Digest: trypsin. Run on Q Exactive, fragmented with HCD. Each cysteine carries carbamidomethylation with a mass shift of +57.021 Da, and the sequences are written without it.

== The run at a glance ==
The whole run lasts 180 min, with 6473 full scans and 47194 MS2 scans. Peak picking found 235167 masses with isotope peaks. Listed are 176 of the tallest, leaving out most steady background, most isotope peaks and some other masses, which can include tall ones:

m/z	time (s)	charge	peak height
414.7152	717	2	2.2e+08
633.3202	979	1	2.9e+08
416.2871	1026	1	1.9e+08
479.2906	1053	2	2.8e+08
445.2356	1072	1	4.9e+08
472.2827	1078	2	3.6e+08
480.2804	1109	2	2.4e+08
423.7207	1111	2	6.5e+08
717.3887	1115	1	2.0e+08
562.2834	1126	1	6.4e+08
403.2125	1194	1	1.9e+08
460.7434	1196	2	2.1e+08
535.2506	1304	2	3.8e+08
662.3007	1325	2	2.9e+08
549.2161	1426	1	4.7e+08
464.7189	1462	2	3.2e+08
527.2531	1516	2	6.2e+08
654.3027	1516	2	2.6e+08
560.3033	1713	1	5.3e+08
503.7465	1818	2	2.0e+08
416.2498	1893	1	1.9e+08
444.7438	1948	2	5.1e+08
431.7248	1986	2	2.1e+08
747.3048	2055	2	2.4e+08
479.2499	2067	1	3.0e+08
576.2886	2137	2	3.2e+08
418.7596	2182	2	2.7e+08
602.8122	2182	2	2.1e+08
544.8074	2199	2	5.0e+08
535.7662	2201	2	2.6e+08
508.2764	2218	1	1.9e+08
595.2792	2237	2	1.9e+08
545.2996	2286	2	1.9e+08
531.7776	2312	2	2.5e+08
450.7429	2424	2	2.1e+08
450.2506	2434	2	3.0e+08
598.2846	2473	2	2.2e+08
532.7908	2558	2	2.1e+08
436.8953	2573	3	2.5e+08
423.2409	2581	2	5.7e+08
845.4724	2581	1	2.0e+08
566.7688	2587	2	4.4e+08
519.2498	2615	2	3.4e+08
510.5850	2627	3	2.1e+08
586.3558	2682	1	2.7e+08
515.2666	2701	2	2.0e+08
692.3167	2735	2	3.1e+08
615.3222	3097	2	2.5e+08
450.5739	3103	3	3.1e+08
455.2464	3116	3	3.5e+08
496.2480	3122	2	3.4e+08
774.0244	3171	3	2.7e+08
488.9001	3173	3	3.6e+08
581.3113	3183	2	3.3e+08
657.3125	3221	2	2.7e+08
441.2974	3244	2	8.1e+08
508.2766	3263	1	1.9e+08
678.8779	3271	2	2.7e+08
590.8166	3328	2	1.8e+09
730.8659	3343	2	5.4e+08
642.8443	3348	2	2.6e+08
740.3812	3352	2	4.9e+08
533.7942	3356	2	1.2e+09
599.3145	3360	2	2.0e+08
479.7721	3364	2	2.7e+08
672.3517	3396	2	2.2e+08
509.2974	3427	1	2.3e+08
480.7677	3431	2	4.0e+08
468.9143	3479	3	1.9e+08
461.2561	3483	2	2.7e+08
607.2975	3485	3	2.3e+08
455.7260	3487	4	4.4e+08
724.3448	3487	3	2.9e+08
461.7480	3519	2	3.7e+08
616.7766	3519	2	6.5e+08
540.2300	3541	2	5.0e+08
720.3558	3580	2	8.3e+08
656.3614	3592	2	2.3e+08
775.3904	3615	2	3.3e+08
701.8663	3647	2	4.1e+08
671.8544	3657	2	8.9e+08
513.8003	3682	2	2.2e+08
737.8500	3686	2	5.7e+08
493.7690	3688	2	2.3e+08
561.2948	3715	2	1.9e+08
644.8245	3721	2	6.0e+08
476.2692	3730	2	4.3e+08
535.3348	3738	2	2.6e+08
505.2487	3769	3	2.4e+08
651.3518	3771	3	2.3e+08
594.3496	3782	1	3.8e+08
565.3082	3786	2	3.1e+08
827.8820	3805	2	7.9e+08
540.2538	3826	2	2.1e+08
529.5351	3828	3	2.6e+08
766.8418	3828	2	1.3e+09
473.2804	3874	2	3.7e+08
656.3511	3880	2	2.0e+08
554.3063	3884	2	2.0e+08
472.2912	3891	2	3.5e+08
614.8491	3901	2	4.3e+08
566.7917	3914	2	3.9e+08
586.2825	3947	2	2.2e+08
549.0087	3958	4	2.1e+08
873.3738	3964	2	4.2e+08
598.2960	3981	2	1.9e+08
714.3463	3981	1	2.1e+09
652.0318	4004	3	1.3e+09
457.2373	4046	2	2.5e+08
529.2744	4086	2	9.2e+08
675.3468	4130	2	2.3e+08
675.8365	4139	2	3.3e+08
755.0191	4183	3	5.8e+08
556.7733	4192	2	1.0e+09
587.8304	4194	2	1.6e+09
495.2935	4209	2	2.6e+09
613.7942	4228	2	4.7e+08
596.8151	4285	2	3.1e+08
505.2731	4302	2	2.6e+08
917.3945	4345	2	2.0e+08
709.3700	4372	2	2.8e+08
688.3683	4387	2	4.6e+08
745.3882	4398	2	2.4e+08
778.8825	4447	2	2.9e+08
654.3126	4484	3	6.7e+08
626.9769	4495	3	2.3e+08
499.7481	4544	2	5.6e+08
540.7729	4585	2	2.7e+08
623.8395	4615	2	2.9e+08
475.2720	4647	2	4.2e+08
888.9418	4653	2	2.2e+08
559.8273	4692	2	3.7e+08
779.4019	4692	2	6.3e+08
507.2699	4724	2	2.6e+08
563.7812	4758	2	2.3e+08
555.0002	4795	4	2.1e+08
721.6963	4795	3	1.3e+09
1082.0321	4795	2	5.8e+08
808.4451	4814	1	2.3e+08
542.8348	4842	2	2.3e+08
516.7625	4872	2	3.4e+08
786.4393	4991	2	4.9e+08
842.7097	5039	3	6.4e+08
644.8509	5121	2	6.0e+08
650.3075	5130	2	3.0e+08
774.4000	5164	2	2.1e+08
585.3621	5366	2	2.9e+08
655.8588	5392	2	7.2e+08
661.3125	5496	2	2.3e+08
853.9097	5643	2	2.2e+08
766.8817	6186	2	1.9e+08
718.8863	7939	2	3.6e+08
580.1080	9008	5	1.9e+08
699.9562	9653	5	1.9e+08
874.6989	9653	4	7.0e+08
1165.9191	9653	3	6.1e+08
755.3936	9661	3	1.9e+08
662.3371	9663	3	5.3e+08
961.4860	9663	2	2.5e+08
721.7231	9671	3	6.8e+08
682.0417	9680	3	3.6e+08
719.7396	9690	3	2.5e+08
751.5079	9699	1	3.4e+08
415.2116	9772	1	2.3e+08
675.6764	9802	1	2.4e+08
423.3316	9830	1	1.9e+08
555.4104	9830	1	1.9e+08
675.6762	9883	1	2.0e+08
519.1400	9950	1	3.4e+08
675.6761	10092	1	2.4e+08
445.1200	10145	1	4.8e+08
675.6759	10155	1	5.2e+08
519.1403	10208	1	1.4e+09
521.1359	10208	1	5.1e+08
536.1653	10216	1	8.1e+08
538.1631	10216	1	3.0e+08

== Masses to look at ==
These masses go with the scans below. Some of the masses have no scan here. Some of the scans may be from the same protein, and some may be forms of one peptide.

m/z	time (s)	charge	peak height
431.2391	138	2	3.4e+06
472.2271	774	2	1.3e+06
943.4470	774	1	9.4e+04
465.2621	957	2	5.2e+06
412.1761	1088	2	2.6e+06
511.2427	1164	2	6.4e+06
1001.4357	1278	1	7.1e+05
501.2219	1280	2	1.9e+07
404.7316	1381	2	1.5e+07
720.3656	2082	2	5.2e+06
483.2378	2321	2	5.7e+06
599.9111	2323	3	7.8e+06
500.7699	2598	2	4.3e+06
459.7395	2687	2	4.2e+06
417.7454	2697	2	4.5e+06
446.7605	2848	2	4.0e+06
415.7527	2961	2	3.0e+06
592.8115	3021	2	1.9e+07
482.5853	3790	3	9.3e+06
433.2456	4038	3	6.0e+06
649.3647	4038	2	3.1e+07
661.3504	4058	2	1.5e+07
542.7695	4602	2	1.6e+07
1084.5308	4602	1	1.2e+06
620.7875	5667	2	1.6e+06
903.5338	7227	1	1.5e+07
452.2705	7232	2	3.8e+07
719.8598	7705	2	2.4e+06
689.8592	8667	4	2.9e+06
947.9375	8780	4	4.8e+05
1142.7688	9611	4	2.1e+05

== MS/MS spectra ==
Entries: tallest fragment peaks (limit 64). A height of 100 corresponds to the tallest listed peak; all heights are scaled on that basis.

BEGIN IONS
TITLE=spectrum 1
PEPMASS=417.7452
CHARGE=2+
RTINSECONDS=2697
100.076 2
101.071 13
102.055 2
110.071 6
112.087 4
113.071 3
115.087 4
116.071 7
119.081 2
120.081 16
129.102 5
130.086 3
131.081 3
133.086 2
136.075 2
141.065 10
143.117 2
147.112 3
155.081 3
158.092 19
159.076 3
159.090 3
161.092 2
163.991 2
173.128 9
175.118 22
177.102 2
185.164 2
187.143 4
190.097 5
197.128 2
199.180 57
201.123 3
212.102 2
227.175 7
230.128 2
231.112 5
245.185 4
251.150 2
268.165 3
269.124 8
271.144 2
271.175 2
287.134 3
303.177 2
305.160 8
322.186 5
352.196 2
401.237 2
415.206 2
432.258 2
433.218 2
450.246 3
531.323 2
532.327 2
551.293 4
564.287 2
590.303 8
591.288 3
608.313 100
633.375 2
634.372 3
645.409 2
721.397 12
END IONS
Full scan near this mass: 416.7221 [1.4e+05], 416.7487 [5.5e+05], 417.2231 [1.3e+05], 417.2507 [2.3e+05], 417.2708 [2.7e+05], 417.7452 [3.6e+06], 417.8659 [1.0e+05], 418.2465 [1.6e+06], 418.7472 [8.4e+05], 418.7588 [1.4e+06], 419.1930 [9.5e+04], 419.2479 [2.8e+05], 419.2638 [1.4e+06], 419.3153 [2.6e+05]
Peak identities: 101.07 = Imm-Q, 112.09 = Imm-R-17, 120.08 = Imm-F, 158.09 = y1-17, 175.12 = y1, 199.18 = a2, 227.18 = b2, 269.12 = internal-GQT-18, 287.13 = internal-GQT, 305.16 = y2-17, 322.19 = y2, 352.20 = y6-18^2, 551.29 = y4, 590.30 = y5-18, 591.29 = y5-17, 608.31 = y5, 721.40 = y6
Top hit: LLGQTFR
P(correct): 85%
Not ruled out: LLGTQFR (prob. 10%)

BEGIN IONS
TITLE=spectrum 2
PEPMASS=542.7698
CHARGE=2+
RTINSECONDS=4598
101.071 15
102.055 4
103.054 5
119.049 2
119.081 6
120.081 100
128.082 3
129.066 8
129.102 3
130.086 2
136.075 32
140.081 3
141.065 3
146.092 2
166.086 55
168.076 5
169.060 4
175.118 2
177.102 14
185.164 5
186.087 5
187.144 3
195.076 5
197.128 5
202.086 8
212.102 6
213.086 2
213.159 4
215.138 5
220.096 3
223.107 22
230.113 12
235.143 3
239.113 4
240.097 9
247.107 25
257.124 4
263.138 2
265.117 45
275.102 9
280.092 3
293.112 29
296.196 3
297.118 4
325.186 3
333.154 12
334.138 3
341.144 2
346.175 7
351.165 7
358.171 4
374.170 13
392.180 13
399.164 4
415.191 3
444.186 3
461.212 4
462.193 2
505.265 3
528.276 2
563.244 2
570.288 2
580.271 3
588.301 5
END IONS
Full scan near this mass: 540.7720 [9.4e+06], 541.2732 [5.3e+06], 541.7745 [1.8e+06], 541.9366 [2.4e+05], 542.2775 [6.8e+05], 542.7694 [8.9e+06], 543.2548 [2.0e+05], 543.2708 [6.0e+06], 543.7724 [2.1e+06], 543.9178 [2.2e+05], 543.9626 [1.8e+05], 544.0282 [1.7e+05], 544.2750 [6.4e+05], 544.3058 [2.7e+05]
Peak identities: 101.07 = Imm-Q, 102.06 = a1, 120.08 = Imm-F, 136.08 = Imm-Y, 166.09 = y1, 185.16 = internal-VL-28, 186.09 = internal-QG, 187.14 = internal-LT-28, 197.13 = internal-LT-18, 212.10 = internal-TQ-18, 213.16 = internal-VL, 215.14 = internal-LT, 223.11 = y2, 230.11 = internal-TQ, 235.14 = internal-YV-28, 257.12 = internal-QQ, 263.14 = internal-YV, 265.12 = a2, 275.10 = b2-18, 293.11 = b2, 333.15 = y3-18, 334.14 = y3-17, 351.17 = y3, 358.17 = internal-TQQ, 374.17 = b3-18, 392.18 = b3, 415.19 = internal-TQQG, 461.21 = y4-18, 462.19 = y4-17, 505.27 = b4, 563.24 = y5-17, 580.27 = y5, 588.30 = b5-18
Top hit: EYVLTQQGF
P(correct): 99%

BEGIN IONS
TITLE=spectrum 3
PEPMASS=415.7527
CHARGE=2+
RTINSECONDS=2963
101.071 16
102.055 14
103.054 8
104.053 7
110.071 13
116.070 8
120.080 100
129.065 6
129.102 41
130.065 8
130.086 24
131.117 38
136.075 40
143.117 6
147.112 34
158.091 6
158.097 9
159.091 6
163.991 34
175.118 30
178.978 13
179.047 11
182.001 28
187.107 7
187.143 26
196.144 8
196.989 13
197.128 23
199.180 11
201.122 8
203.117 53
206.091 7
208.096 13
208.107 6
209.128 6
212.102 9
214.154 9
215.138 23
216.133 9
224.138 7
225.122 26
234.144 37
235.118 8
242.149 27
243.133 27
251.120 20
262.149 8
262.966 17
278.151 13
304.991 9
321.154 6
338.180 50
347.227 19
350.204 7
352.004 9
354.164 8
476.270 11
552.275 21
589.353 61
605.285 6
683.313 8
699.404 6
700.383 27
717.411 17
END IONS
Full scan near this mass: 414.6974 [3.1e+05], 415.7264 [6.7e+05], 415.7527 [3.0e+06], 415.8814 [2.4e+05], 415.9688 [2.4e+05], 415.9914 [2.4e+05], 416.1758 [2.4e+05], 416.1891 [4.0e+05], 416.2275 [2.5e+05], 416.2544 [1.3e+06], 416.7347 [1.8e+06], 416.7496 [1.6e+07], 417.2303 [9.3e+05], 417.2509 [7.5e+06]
Peak identities: 101.07 = Imm-Q, 102.06 = Imm-E, 129.10 = y1-18, 130.09 = y1-17, 147.11 = y1, 214.15 = a2, 216.13 = y2-18, 224.14 = b2-18, 225.12 = b2-17, 234.14 = y2, 242.15 = b2, 347.23 = y3, 350.20 = y6-18^2, 476.27 = y4, 589.35 = y5, 699.40 = y6-18, 700.38 = y6-17, 717.41 = y6
Top hit: LQLELSK
P(correct): 95%

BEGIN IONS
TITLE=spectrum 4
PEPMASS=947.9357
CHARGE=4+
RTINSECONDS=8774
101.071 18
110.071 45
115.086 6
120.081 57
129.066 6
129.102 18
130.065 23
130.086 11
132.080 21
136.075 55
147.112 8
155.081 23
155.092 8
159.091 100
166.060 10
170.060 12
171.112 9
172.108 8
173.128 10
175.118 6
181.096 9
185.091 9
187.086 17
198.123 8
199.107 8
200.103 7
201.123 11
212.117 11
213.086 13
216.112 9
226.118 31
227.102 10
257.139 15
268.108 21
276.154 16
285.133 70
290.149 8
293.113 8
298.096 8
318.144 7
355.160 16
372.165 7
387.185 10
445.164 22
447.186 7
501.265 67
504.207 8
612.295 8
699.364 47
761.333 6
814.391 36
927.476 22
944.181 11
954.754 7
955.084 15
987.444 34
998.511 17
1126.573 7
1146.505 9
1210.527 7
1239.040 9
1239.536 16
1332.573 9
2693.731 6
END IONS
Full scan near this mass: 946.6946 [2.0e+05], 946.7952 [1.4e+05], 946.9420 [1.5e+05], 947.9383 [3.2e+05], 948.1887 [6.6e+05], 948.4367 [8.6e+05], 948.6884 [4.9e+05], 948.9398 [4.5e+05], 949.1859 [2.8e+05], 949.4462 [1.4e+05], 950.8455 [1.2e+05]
Peak identities: 101.07 = Imm-Q, 110.07 = Imm-H, 120.08 = Imm-F, 129.10 = y1-18, 130.09 = y1-17, 136.08 = Imm-Y, 147.11 = y1, 155.08 = internal-PG, 159.09 = Imm-W, 171.11 = internal-PT-28, 172.11 = internal-QA-28, 181.10 = internal-PT-18, 185.09 = internal-PD-28, 198.12 = internal-QP-28, 199.11 = internal-PT, 200.10 = internal-QA, 213.09 = internal-PD, 226.12 = internal-QP, 257.14 = a2, 276.15 = y2, 285.13 = b2, 293.11 = internal-YE, 298.10 = internal-HC, 318.14 = internal-PGY, 355.16 = internal-PQE, 372.17 = internal-GWQ, 387.19 = y3-17, 445.16 = b3, 447.19 = internal-PGYE, 501.27 = y4, 504.21 = internal-PGYEG, 699.36 = y6, 814.39 = y7, 927.48 = y8, 954.75 = b23^3, 955.08 = b23^3 M+1, 987.44 = b15^2, 998.51 = y9, 1126.57 = y10, 1210.53 = b19^2, 1239.04 = b20^2, 1239.54 = b20^2 M+1
Top hit: FHCWVESWMTRPDLQPGYEGWQAIDPTPQEK
P(correct): 90%

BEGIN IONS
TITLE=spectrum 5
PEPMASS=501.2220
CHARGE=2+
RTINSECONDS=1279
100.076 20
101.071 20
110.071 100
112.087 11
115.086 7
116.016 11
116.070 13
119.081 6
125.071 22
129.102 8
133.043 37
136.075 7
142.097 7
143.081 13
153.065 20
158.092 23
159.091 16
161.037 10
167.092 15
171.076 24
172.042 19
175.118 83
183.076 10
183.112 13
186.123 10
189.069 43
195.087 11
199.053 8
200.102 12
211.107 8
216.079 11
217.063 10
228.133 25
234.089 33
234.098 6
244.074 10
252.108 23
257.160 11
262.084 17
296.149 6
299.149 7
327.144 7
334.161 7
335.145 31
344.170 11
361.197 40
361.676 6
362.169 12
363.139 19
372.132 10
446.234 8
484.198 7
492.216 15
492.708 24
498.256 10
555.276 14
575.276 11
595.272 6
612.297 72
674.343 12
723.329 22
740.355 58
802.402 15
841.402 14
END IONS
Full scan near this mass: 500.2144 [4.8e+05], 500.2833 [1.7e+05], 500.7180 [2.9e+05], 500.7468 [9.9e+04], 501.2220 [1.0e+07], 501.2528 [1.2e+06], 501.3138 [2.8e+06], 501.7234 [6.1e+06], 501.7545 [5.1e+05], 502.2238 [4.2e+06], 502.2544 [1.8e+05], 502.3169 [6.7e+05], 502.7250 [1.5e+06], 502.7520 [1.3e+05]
Peak identities: 101.07 = Imm-Q, 110.07 = Imm-H, 112.09 = Imm-R-17, 133.04 = a1, 158.09 = y1-17, 159.09 = Imm-W, 167.09 = internal-GH-28, 175.12 = y1, 195.09 = internal-GH, 234.09 = a2, 244.07 = b2-18, 252.11 = internal-GGH, 262.08 = b2, 344.17 = y2-17, 361.20 = y2, 362.17 = y6-17^2, 372.13 = b3-18, 492.22 = parent-18^2, 492.71 = parent-17^2, 498.26 = y3, 555.28 = y4, 595.27 = y5-17, 612.30 = y5, 723.33 = y6-17, 740.36 = y6, 841.40 = y7
Top hit: CTQGGHWR
P(correct): 99%

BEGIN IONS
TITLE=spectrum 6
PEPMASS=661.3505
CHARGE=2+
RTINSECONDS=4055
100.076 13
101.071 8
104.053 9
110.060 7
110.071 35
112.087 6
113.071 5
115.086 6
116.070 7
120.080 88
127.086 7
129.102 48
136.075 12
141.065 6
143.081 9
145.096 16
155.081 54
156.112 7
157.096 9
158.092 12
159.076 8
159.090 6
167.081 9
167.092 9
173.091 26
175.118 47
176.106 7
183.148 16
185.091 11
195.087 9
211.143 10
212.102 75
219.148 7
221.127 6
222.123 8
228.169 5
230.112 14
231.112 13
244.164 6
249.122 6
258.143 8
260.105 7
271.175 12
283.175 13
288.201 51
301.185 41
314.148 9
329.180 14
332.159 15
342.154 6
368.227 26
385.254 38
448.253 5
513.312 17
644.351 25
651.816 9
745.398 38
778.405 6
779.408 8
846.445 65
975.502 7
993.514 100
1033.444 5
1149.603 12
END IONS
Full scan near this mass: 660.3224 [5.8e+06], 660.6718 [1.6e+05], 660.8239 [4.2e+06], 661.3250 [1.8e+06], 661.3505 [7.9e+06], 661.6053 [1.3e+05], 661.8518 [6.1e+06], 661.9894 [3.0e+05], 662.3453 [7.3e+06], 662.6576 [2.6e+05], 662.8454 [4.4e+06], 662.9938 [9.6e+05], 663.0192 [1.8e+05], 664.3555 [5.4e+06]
Peak identities: 101.07 = Imm-Q, 104.05 = Imm-M, 112.09 = Imm-R-17, 120.08 = Imm-F, 129.10 = internal-GV-28, 141.07 = internal-TG-18, 145.10 = a2, 155.08 = b2-18, 157.10 = internal-GV, 158.09 = y1-17, 159.08 = internal-TG, 173.09 = b2, 175.12 = y1, 183.15 = internal-PL-28, 211.14 = internal-PL, 212.10 = b3-18, 221.13 = internal-FT-28, 230.11 = b3, 231.11 = internal-FT-18, 249.12 = internal-FT, 258.14 = internal-TGV, 260.11 = internal-MQ, 271.18 = y2-17, 288.20 = y2, 301.19 = a4, 329.18 = b4, 368.23 = y3-17, 385.25 = y3, 513.31 = y4, 644.35 = y5, 745.40 = y6, 846.45 = y7, 975.50 = y8-18, 993.51 = y8, 1149.60 = y10
Top hit: ATGVFTTMQPLR
P(correct): 99%

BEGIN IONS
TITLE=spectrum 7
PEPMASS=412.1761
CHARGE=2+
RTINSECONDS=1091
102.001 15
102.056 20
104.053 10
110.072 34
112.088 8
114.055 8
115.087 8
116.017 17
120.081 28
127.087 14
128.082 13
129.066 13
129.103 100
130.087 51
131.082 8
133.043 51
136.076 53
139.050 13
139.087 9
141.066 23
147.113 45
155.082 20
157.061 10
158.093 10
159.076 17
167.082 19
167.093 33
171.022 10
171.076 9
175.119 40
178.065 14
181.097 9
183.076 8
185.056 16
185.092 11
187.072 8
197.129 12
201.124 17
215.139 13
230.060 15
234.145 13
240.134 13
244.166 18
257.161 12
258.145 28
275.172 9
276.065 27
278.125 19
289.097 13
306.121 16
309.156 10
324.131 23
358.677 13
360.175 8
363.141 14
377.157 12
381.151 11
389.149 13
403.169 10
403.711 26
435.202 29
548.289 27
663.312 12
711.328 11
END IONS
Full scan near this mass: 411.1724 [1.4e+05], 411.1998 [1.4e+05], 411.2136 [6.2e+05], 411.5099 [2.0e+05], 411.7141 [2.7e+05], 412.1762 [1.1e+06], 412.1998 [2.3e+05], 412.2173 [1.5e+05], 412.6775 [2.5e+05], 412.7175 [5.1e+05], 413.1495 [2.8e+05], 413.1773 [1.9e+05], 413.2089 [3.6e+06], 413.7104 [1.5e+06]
Peak identities: no ion series assigned
Top hit: no confident match

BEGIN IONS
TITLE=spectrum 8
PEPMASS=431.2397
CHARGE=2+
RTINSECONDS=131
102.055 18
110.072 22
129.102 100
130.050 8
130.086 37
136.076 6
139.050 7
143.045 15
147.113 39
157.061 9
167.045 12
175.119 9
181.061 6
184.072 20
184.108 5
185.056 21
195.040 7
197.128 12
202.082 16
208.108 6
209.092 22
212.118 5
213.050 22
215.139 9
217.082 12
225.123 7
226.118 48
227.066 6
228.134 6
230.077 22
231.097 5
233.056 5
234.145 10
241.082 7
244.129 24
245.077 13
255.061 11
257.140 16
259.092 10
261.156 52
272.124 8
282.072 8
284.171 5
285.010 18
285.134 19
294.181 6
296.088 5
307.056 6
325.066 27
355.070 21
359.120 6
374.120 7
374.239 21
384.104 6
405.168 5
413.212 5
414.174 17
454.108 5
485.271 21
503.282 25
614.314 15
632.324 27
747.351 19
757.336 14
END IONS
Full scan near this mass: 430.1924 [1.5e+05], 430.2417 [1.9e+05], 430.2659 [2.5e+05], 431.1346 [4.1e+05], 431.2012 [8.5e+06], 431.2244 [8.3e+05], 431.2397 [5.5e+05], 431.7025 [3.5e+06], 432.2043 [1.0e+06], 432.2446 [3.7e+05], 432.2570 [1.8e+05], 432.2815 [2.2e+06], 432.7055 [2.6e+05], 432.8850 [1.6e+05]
Peak identities: 102.06 = Imm-E, 129.10 = y1-18, 130.09 = y1-17, 147.11 = y1, 244.13 = y2-17, 261.16 = y2, 374.24 = y3, 485.27 = y4-18, 503.28 = y4, 614.31 = y5-18, 632.32 = y5
Top hit: KTEELNK
P(correct): 85%

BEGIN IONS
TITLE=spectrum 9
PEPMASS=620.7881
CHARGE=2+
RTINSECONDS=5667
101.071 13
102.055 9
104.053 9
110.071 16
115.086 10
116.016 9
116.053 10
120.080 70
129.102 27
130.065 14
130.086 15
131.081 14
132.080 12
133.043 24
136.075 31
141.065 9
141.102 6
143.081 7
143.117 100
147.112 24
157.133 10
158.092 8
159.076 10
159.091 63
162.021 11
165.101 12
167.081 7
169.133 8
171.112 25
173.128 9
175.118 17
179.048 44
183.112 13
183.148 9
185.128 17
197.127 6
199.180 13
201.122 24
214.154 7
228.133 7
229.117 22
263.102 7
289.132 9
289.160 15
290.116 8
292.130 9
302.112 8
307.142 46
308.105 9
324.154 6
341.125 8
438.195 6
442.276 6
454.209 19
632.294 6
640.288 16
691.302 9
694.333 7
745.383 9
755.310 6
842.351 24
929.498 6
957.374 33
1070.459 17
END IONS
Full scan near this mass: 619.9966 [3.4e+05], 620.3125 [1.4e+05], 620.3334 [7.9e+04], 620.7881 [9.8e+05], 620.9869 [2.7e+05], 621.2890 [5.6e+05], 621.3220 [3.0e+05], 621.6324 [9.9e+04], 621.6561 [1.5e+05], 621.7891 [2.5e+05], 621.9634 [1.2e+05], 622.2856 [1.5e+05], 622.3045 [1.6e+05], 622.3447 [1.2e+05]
Peak identities: 120.08 = Imm-F, 129.10 = y1-18, 130.09 = y1-17, 133.04 = Imm-C(cam), 143.12 = a2, 147.11 = y1, 159.09 = Imm-W, 171.11 = b2, 201.12 = internal-LD-28, 229.12 = internal-LD, 289.13 = y2-18, 290.12 = y2-17, 302.11 = internal-DW, 307.14 = y2, 308.11 = internal-FC, 454.21 = y3, 640.29 = y4, 755.31 = y5, 842.35 = y6, 957.37 = y7, 1070.46 = y8
Top hit: GLLDSDWFCK
P(correct): 99%

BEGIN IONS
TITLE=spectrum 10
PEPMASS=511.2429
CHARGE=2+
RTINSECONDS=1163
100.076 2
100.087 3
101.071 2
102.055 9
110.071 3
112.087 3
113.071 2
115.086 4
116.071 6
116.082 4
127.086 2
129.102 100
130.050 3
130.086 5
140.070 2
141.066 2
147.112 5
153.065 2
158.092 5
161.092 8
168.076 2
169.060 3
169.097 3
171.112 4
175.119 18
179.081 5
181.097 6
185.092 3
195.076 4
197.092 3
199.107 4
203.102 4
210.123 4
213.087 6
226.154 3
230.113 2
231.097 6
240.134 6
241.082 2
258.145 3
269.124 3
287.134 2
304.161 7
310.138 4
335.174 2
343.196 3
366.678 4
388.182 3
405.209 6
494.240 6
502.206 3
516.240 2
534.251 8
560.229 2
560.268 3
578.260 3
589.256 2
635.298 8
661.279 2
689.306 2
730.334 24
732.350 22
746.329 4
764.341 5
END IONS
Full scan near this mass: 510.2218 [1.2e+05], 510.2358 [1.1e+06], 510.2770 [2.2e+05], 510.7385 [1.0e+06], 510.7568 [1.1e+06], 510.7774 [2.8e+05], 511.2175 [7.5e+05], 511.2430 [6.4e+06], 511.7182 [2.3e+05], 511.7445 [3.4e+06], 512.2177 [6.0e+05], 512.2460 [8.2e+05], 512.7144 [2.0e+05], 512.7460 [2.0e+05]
Peak identities: 102.06 = a1, 112.09 = Imm-R-17, 158.09 = y1-17, 175.12 = y1, 240.13 = b2-18, 258.15 = b2, 635.30 = y5, 764.34 = y6
Top hit: EKEEETTR
P(correct): 90%

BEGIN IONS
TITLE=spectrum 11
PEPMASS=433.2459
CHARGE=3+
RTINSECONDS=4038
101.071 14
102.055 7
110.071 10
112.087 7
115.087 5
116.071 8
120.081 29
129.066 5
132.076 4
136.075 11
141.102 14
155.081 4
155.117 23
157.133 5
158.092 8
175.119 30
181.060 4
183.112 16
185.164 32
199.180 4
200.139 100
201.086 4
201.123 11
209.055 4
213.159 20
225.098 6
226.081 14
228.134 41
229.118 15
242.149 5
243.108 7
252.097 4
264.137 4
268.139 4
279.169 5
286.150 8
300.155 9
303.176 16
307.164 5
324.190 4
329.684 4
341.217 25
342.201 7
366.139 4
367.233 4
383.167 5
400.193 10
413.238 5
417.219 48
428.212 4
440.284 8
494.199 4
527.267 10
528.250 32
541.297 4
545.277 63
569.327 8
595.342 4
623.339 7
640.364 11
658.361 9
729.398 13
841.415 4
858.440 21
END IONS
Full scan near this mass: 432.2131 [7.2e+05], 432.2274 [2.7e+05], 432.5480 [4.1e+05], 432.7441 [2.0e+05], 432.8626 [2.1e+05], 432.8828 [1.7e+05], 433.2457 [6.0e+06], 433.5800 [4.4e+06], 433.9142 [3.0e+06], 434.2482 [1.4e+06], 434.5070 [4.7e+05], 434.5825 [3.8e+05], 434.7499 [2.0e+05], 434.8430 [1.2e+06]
Peak identities: 101.07 = Imm-Q, 102.06 = Imm-E, 112.09 = Imm-R-17, 158.09 = y1-17, 175.12 = y1, 185.16 = internal-IV-28, 200.14 = a2, 201.09 = internal-EA, 201.12 = internal-VE-28, 213.16 = internal-IV, 228.13 = b2, 229.12 = internal-VE, 242.15 = internal-LQ, 243.11 = internal-QN, 286.15 = y2-17, 300.16 = internal-VEA, 303.18 = y2, 324.19 = b3-17, 329.68 = y5^2, 341.22 = b3, 342.20 = internal-IVE, 400.19 = y3-17, 413.24 = internal-IVEA, 417.22 = y3, 440.28 = b4, 527.27 = y4-18, 528.25 = y4-17, 545.28 = y4, 569.33 = b5, 623.34 = b6-17, 640.36 = b6, 658.36 = y5, 729.40 = y6, 841.42 = y7-17, 858.44 = y7
Top hit: NIIVEALQNQR
P(correct): 99%

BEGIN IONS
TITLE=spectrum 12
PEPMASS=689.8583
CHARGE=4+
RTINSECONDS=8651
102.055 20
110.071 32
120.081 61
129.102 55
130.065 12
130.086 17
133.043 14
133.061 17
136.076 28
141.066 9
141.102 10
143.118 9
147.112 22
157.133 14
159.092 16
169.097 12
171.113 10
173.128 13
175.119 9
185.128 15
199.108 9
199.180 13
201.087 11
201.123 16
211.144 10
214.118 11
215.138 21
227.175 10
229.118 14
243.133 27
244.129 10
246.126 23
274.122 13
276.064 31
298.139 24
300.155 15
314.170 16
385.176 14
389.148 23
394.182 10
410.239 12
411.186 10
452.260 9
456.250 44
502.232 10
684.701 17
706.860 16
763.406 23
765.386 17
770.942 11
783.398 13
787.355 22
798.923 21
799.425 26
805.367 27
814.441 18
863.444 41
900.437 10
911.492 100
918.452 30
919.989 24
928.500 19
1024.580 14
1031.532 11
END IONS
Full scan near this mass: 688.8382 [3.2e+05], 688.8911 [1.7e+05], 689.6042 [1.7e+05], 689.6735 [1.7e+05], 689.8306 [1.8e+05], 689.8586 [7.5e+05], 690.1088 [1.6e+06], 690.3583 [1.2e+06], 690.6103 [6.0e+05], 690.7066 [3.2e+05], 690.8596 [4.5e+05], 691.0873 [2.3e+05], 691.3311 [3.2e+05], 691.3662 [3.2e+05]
Peak identities: 102.06 = Imm-E, 129.10 = y1-18, 130.09 = y1-17, 133.04 = Imm-C(cam), 147.11 = y1, 244.13 = b2, 300.16 = internal-ALD, 314.17 = internal-LEA, 389.15 = internal-LDC, 394.18 = b9-18^2, 452.26 = internal-PPTR, 456.25 = y8^2, 502.23 = internal-LDCI, 706.86 = y12^2, 763.41 = y13^2, 787.36 = b9-18, 798.92 = y14^2, 799.43 = y14^2 M+1, 805.37 = b9, 814.44 = y7, 863.44 = y15^2, 900.44 = b10-18, 911.49 = y8, 918.45 = b10, 919.99 = y16^2, 1024.58 = y9, 1031.53 = b11
Top hit: KDGSASGTTLLEALDCILPPTRPTDK
P(correct): 90%

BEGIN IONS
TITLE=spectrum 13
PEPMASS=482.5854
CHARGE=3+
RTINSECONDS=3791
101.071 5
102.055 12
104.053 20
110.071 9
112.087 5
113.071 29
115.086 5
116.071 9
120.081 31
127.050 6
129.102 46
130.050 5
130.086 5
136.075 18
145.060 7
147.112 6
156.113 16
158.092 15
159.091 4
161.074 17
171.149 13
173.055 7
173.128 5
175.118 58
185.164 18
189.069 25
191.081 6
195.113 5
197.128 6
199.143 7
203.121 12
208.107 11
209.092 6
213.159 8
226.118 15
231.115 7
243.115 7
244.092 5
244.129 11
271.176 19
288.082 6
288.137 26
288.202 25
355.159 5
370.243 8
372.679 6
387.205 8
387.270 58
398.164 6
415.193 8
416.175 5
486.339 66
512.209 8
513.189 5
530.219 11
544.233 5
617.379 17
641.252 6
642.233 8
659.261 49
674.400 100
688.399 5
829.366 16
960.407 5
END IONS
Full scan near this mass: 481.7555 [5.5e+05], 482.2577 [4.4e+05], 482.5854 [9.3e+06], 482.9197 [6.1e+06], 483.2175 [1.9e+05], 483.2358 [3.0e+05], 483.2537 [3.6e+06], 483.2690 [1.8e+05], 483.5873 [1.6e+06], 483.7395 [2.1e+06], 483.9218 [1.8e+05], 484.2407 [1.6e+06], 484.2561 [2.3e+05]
Peak identities: 102.06 = a1, 112.09 = Imm-R-17, 158.09 = y1-17, 159.09 = Imm-W, 175.12 = y1, 387.21 = internal-LWS, 398.16 = b3-17, 415.19 = b3, 530.22 = internal-REED, 544.23 = b4, 641.25 = b5-18, 642.23 = b5-17, 659.26 = b5, 674.40 = y5
Top hit: EREEDILLWSR
P(correct): 65%

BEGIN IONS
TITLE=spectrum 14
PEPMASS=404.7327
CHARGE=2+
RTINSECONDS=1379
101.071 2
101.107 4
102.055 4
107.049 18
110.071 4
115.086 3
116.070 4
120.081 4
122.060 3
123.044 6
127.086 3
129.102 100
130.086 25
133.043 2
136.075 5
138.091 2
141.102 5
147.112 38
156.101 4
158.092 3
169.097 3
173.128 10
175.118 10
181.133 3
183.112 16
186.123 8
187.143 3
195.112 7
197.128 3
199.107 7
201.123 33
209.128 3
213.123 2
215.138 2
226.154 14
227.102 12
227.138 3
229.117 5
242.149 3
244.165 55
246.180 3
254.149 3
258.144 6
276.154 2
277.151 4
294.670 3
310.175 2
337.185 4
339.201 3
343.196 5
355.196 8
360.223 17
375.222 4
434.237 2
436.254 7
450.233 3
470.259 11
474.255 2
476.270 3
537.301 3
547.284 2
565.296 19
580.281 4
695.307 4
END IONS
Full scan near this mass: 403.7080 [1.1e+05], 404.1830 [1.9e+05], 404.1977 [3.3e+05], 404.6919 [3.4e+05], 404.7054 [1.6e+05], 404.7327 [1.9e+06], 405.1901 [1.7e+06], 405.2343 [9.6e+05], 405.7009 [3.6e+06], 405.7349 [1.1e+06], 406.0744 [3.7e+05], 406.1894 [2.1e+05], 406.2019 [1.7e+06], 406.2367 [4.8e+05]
Peak identities: 101.07 = a1, 101.11 = Imm-K, 102.06 = Imm-E, 129.10 = y1-18, 130.09 = y1-17, 147.11 = y1, 226.15 = y2-18, 227.14 = y2-17, 244.17 = y2, 339.20 = b3, 355.20 = y3-18, 436.25 = b4, 470.26 = y4, 537.30 = a5, 547.28 = b5-18, 565.30 = b5
Top hit: QPIPEPK
P(correct): 50%

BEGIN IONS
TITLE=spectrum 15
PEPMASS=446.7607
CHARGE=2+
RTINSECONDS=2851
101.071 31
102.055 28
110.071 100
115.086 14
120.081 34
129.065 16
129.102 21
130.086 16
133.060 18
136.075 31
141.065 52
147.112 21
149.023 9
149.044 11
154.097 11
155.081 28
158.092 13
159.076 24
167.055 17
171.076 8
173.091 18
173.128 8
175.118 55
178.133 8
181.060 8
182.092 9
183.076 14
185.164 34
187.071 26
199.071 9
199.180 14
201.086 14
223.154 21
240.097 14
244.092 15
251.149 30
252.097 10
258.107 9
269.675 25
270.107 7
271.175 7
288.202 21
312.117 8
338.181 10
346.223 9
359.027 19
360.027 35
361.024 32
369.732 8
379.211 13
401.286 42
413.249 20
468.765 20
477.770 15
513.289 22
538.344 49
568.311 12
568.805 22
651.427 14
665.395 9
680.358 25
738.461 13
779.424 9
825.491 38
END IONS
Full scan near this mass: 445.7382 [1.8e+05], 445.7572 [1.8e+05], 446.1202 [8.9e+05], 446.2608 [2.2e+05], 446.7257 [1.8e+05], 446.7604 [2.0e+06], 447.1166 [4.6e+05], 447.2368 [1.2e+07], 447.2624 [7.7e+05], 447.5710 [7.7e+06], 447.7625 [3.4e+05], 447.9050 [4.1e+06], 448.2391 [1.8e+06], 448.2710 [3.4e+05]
Peak identities: 102.06 = Imm-E, 129.10 = y1-18, 130.09 = y1-17, 136.08 = Imm-Y, 147.11 = y1, 185.16 = a2, 680.36 = y6, 779.42 = y7
Top hit: LVAGEYLK
P(correct): 60%
Likely co-fragmented peptide: ADQAESSLHLIR [z=3] - 175.12 = y1, 187.07 = b2, 288.20 = y2, 401.29 = y3, 538.34 = y4, 651.43 = y5, 738.46 = y6, 825.49 = y7

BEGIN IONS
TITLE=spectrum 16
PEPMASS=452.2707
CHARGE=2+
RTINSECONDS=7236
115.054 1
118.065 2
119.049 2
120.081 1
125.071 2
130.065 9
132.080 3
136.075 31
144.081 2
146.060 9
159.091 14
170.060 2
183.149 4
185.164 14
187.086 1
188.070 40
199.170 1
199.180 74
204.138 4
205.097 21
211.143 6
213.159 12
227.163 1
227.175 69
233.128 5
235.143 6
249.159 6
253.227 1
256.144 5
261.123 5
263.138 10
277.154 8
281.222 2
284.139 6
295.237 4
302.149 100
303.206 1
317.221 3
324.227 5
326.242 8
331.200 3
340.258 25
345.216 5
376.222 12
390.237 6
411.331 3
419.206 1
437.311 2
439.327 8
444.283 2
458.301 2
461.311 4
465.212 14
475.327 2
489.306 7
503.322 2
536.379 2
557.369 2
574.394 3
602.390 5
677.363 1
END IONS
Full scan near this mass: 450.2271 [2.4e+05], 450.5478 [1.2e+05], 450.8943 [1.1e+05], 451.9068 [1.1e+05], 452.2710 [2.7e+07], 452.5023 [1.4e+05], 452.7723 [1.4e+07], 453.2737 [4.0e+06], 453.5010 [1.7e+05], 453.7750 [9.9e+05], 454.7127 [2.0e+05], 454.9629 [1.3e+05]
Peak identities: 136.08 = Imm-Y, 159.09 = Imm-W, 185.16 = internal-IV-28, 187.09 = y1-18, 199.18 = a2, 205.10 = y1, 213.16 = internal-IV, 227.18 = b2, 233.13 = internal-YP-28, 235.14 = internal-VY-28, 261.12 = internal-YP, 263.14 = internal-VY, 284.14 = y2-18, 302.15 = y2, 326.24 = internal-LIV, 340.26 = b3, 376.22 = internal-IVY, 411.33 = a4, 439.33 = b4, 465.21 = y3, 489.31 = internal-LIVY, 574.39 = a5, 602.39 = b5, 677.36 = y5
Top hit: LLIVYPW
P(correct): 95%

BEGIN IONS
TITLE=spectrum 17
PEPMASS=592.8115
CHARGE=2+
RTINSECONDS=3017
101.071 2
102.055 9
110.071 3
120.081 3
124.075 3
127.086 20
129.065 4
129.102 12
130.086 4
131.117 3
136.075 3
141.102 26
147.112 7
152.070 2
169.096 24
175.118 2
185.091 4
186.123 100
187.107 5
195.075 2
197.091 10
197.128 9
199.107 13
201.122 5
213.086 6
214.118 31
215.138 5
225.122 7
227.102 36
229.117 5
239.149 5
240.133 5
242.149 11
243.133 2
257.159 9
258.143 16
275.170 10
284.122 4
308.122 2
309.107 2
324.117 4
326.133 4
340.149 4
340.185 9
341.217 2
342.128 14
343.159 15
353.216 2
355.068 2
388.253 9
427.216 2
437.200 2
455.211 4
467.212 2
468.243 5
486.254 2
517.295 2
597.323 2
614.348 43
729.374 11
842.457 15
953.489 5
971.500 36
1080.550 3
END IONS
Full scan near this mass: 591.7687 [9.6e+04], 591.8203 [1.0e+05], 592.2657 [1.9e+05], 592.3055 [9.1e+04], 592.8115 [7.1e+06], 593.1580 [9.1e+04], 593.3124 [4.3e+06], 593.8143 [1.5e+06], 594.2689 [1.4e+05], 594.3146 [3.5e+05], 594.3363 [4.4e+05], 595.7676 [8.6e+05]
Peak identities: 101.07 = Imm-Q, 102.06 = Imm-E, 326.13 = b3-17, 343.16 = b3, 517.30 = y4, 597.32 = y5-17, 614.35 = y5, 729.37 = y6, 842.46 = y7
Top hit: NLDIDPKLQE
P(correct): 70%

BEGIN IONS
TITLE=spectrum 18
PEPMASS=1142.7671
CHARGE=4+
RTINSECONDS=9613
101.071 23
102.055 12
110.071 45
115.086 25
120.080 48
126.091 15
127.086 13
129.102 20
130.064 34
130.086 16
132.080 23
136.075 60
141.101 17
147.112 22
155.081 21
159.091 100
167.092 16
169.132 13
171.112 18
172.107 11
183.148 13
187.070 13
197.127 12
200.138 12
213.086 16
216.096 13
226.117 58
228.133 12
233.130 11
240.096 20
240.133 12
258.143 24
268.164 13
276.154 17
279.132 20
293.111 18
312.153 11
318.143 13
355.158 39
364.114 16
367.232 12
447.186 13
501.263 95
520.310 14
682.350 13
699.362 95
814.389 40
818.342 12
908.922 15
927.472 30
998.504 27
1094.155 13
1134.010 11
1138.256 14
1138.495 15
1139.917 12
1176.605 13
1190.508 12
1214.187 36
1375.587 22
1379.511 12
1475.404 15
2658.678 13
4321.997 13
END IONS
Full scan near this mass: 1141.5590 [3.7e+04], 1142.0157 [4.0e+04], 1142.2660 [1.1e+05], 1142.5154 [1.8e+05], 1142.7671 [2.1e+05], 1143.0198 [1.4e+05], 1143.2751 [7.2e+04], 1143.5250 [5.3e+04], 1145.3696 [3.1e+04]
Peak identities: 101.07 = Imm-Q, 102.06 = Imm-E, 110.07 = Imm-H, 120.08 = Imm-F, 127.09 = internal-PG-28, 129.10 = y1-18, 130.09 = y1-17, 136.08 = Imm-Y, 147.11 = y1, 155.08 = internal-PG, 159.09 = Imm-W, 187.07 = internal-EG, 213.09 = internal-PD, 226.12 = internal-QP, 258.14 = y2-18, 276.15 = y2, 293.11 = internal-YE, 318.14 = internal-PGY, 355.16 = internal-PQE, 364.11 = b3, 447.19 = internal-PGYE, 501.26 = y4, 699.36 = y6, 814.39 = y7, 818.34 = b12^2, 927.47 = y8, 998.50 = y9, 1375.59 = b21^2
Top hit: SEM[Oxidation]IWNFHCWVESWMTRPDLQPGYEGWQAIDPTPQEK at M+3
P(correct): 65%
Not ruled out: SEM[Oxidation]IWNFHCWVESWMTRPDLQPGYEGWQ[Deamidated]AIDPTPQEK at M+2 (prob. 20%)

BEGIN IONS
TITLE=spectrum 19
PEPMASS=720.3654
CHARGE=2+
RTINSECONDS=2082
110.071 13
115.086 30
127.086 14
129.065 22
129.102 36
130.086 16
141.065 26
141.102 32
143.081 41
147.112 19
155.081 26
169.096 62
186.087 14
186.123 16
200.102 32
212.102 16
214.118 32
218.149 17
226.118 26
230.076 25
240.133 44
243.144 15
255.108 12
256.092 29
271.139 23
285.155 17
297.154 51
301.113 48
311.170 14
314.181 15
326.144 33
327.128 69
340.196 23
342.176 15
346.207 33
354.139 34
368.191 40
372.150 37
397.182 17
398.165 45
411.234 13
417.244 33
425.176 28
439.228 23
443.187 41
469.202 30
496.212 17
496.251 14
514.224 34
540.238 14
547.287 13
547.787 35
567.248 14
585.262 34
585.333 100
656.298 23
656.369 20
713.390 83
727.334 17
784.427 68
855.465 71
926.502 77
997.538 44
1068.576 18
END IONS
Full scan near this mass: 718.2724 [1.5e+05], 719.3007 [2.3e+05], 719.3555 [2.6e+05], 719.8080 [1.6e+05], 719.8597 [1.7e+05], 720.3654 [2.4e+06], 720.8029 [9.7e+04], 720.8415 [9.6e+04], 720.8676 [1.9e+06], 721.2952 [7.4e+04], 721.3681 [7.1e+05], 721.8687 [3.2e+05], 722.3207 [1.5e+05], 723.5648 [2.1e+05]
Peak identities: 129.07 = b2, 129.10 = y1-18, 130.09 = y1-17, 147.11 = y1, 200.10 = b3, 354.14 = b5-18, 372.15 = b5, 425.18 = b6-18, 443.19 = b6, 997.54 = y10, 1068.58 = y11
Top hit: AGADGARGLPGDTGPK
P(correct): 30%
Not ruled out: AGADGAGRLPGDTGPK (prob. 5%)

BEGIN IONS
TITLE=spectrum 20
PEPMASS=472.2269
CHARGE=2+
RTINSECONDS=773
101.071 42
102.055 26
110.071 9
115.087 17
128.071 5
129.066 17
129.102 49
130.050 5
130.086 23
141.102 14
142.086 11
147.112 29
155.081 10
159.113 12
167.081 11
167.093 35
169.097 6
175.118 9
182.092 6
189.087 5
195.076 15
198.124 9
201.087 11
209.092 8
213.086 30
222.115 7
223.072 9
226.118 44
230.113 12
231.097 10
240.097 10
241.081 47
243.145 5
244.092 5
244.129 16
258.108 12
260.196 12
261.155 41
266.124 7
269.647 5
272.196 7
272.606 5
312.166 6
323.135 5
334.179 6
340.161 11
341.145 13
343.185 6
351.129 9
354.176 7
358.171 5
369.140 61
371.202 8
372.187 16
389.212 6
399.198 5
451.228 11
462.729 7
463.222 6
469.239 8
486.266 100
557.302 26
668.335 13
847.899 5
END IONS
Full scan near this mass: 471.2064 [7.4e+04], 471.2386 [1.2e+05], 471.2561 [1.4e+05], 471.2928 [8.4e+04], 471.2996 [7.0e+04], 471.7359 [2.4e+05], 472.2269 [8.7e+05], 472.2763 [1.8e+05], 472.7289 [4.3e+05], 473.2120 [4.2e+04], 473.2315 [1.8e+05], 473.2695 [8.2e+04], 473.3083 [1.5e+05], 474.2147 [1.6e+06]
Peak identities: 101.07 = Imm-Q, 102.06 = a1, 129.10 = y1-18, 130.09 = y1-17, 141.10 = internal-AP-28, 147.11 = y1, 169.10 = internal-AP, 198.12 = internal-PQ-28, 226.12 = internal-PQ, 230.11 = internal-EQ-28, 231.10 = a2, 240.10 = internal-EQ-18, 241.08 = b2-18, 243.15 = y2-18, 244.13 = y2-17, 258.11 = internal-EQ, 261.16 = y2, 340.16 = internal-PQN, 343.19 = y6^2, 369.14 = b3-18, 371.20 = y3-18, 372.19 = y3-17, 389.21 = y3, 463.22 = parent-18^2, 469.24 = y4-17, 486.27 = y4, 557.30 = y5, 668.34 = y6-17
Top hit: EEQAPQNK
P(correct): 99%

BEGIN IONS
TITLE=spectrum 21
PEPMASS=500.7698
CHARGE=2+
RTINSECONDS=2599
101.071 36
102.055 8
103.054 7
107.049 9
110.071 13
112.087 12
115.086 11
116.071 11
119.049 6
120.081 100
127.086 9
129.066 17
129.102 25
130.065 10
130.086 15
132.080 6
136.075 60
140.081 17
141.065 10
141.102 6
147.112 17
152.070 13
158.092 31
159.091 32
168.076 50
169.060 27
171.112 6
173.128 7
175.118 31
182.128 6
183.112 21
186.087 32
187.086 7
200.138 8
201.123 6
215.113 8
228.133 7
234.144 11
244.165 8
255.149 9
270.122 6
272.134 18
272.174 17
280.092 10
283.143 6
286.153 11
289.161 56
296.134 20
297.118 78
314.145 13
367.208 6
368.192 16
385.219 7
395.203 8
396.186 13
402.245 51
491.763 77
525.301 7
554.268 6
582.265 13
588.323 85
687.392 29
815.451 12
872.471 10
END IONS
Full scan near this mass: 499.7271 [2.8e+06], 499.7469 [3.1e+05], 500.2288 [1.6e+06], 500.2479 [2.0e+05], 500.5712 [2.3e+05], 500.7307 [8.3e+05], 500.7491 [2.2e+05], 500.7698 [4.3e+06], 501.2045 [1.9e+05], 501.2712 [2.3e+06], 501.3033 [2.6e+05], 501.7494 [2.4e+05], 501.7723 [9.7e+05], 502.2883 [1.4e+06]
Peak identities: 101.07 = a1, 112.09 = Imm-R-17, 158.09 = a2, 159.09 = Imm-W, 168.08 = b2-18, 169.06 = b2-17, 171.11 = internal-IG, 175.12 = y1, 186.09 = b2, 200.14 = internal-QV-28, 215.11 = y2-17, 228.13 = internal-QV, 272.13 = y3-17, 286.15 = a3, 289.16 = y3, 296.13 = b3-18, 297.12 = b3-17, 314.15 = b3, 385.22 = y4-17, 395.20 = b4-18, 396.19 = b4-17, 402.25 = y4, 491.76 = parent-18^2, 582.27 = b5-17, 588.32 = y5, 687.39 = y6, 815.45 = y7, 872.47 = y8
Top hit: QGQVWIGGR
P(correct): 99%

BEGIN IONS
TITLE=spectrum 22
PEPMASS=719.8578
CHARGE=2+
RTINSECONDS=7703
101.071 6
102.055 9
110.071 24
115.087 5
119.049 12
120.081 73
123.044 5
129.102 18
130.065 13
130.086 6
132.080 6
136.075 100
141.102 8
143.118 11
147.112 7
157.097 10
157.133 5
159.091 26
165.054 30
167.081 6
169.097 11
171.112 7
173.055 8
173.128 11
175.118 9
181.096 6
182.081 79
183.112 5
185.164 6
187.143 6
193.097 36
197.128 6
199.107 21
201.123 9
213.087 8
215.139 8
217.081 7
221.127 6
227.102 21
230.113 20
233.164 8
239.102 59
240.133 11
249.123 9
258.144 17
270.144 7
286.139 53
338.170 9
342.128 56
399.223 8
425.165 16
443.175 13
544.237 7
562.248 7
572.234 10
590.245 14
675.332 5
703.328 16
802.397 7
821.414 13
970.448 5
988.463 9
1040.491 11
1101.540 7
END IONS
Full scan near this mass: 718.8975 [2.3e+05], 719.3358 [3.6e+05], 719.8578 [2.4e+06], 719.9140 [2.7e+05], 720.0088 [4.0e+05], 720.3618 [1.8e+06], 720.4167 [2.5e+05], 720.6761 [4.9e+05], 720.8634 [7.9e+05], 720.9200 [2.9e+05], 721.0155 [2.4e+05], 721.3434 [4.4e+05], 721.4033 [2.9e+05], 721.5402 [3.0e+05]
Peak identities: 102.06 = Imm-E, 120.08 = Imm-F, 129.10 = internal-VG-28, 136.08 = Imm-Y, 143.12 = internal-GL-28, 157.10 = internal-VG, 171.11 = internal-GL, 173.06 = b2, 182.08 = y1, 199.11 = internal-PE-28, 217.08 = internal-DT, 221.13 = internal-TF-28, 227.10 = internal-PE, 239.10 = y2, 249.12 = internal-TF, 258.14 = a3, 286.14 = b3, 338.17 = y3, 342.13 = internal-PED, 399.22 = b4, 443.18 = internal-PEDT, 590.25 = internal-PEDTF, 703.33 = internal-PEDTFI, 970.45 = b9-18, 988.46 = b9, 1040.49 = y9, 1101.54 = b10
Top hit: DGLLPEDTFIVGY
P(correct): 99%

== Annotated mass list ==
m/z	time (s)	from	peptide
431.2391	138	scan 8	KTEELNK
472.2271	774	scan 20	EEQAPQNK
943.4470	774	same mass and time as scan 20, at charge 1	EEQAPQNK
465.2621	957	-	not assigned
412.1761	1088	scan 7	not assigned
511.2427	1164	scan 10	EKEEETTR
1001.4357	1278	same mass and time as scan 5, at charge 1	CTQGGHWR
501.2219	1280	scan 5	CTQGGHWR
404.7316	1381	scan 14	QPIPEPK (uncertain)
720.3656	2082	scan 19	AGADGARGLPGDTGPK (only a guess)
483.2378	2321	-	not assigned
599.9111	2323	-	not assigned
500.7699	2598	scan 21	QGQVWIGGR
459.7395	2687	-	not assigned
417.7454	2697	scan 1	LLGQTFR
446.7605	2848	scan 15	LVAGEYLK (uncertain)
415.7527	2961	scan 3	LQLELSK
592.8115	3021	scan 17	NLDIDPKLQE (uncertain)
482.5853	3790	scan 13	EREEDILLWSR (uncertain)
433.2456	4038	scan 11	NIIVEALQNQR
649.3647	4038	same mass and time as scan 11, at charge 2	NIIVEALQNQR
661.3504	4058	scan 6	ATGVFTTMQPLR
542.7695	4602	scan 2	EYVLTQQGF
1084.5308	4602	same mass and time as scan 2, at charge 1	EYVLTQQGF
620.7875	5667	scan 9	GLLDSDWFCK
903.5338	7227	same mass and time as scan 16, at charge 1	LLIVYPW
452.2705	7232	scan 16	LLIVYPW
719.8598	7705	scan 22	DGLLPEDTFIVGY
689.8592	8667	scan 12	KDGSASGTTLLEALDCILPPTRPTDK
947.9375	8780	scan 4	FHCWVESWMTRPDLQPGYEGWQAIDPTPQEK
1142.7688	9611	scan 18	SEM[Oxidation]IWNFHCWVESWMTRPDLQPGYEGWQAIDPTPQEK at M+3 (uncertain)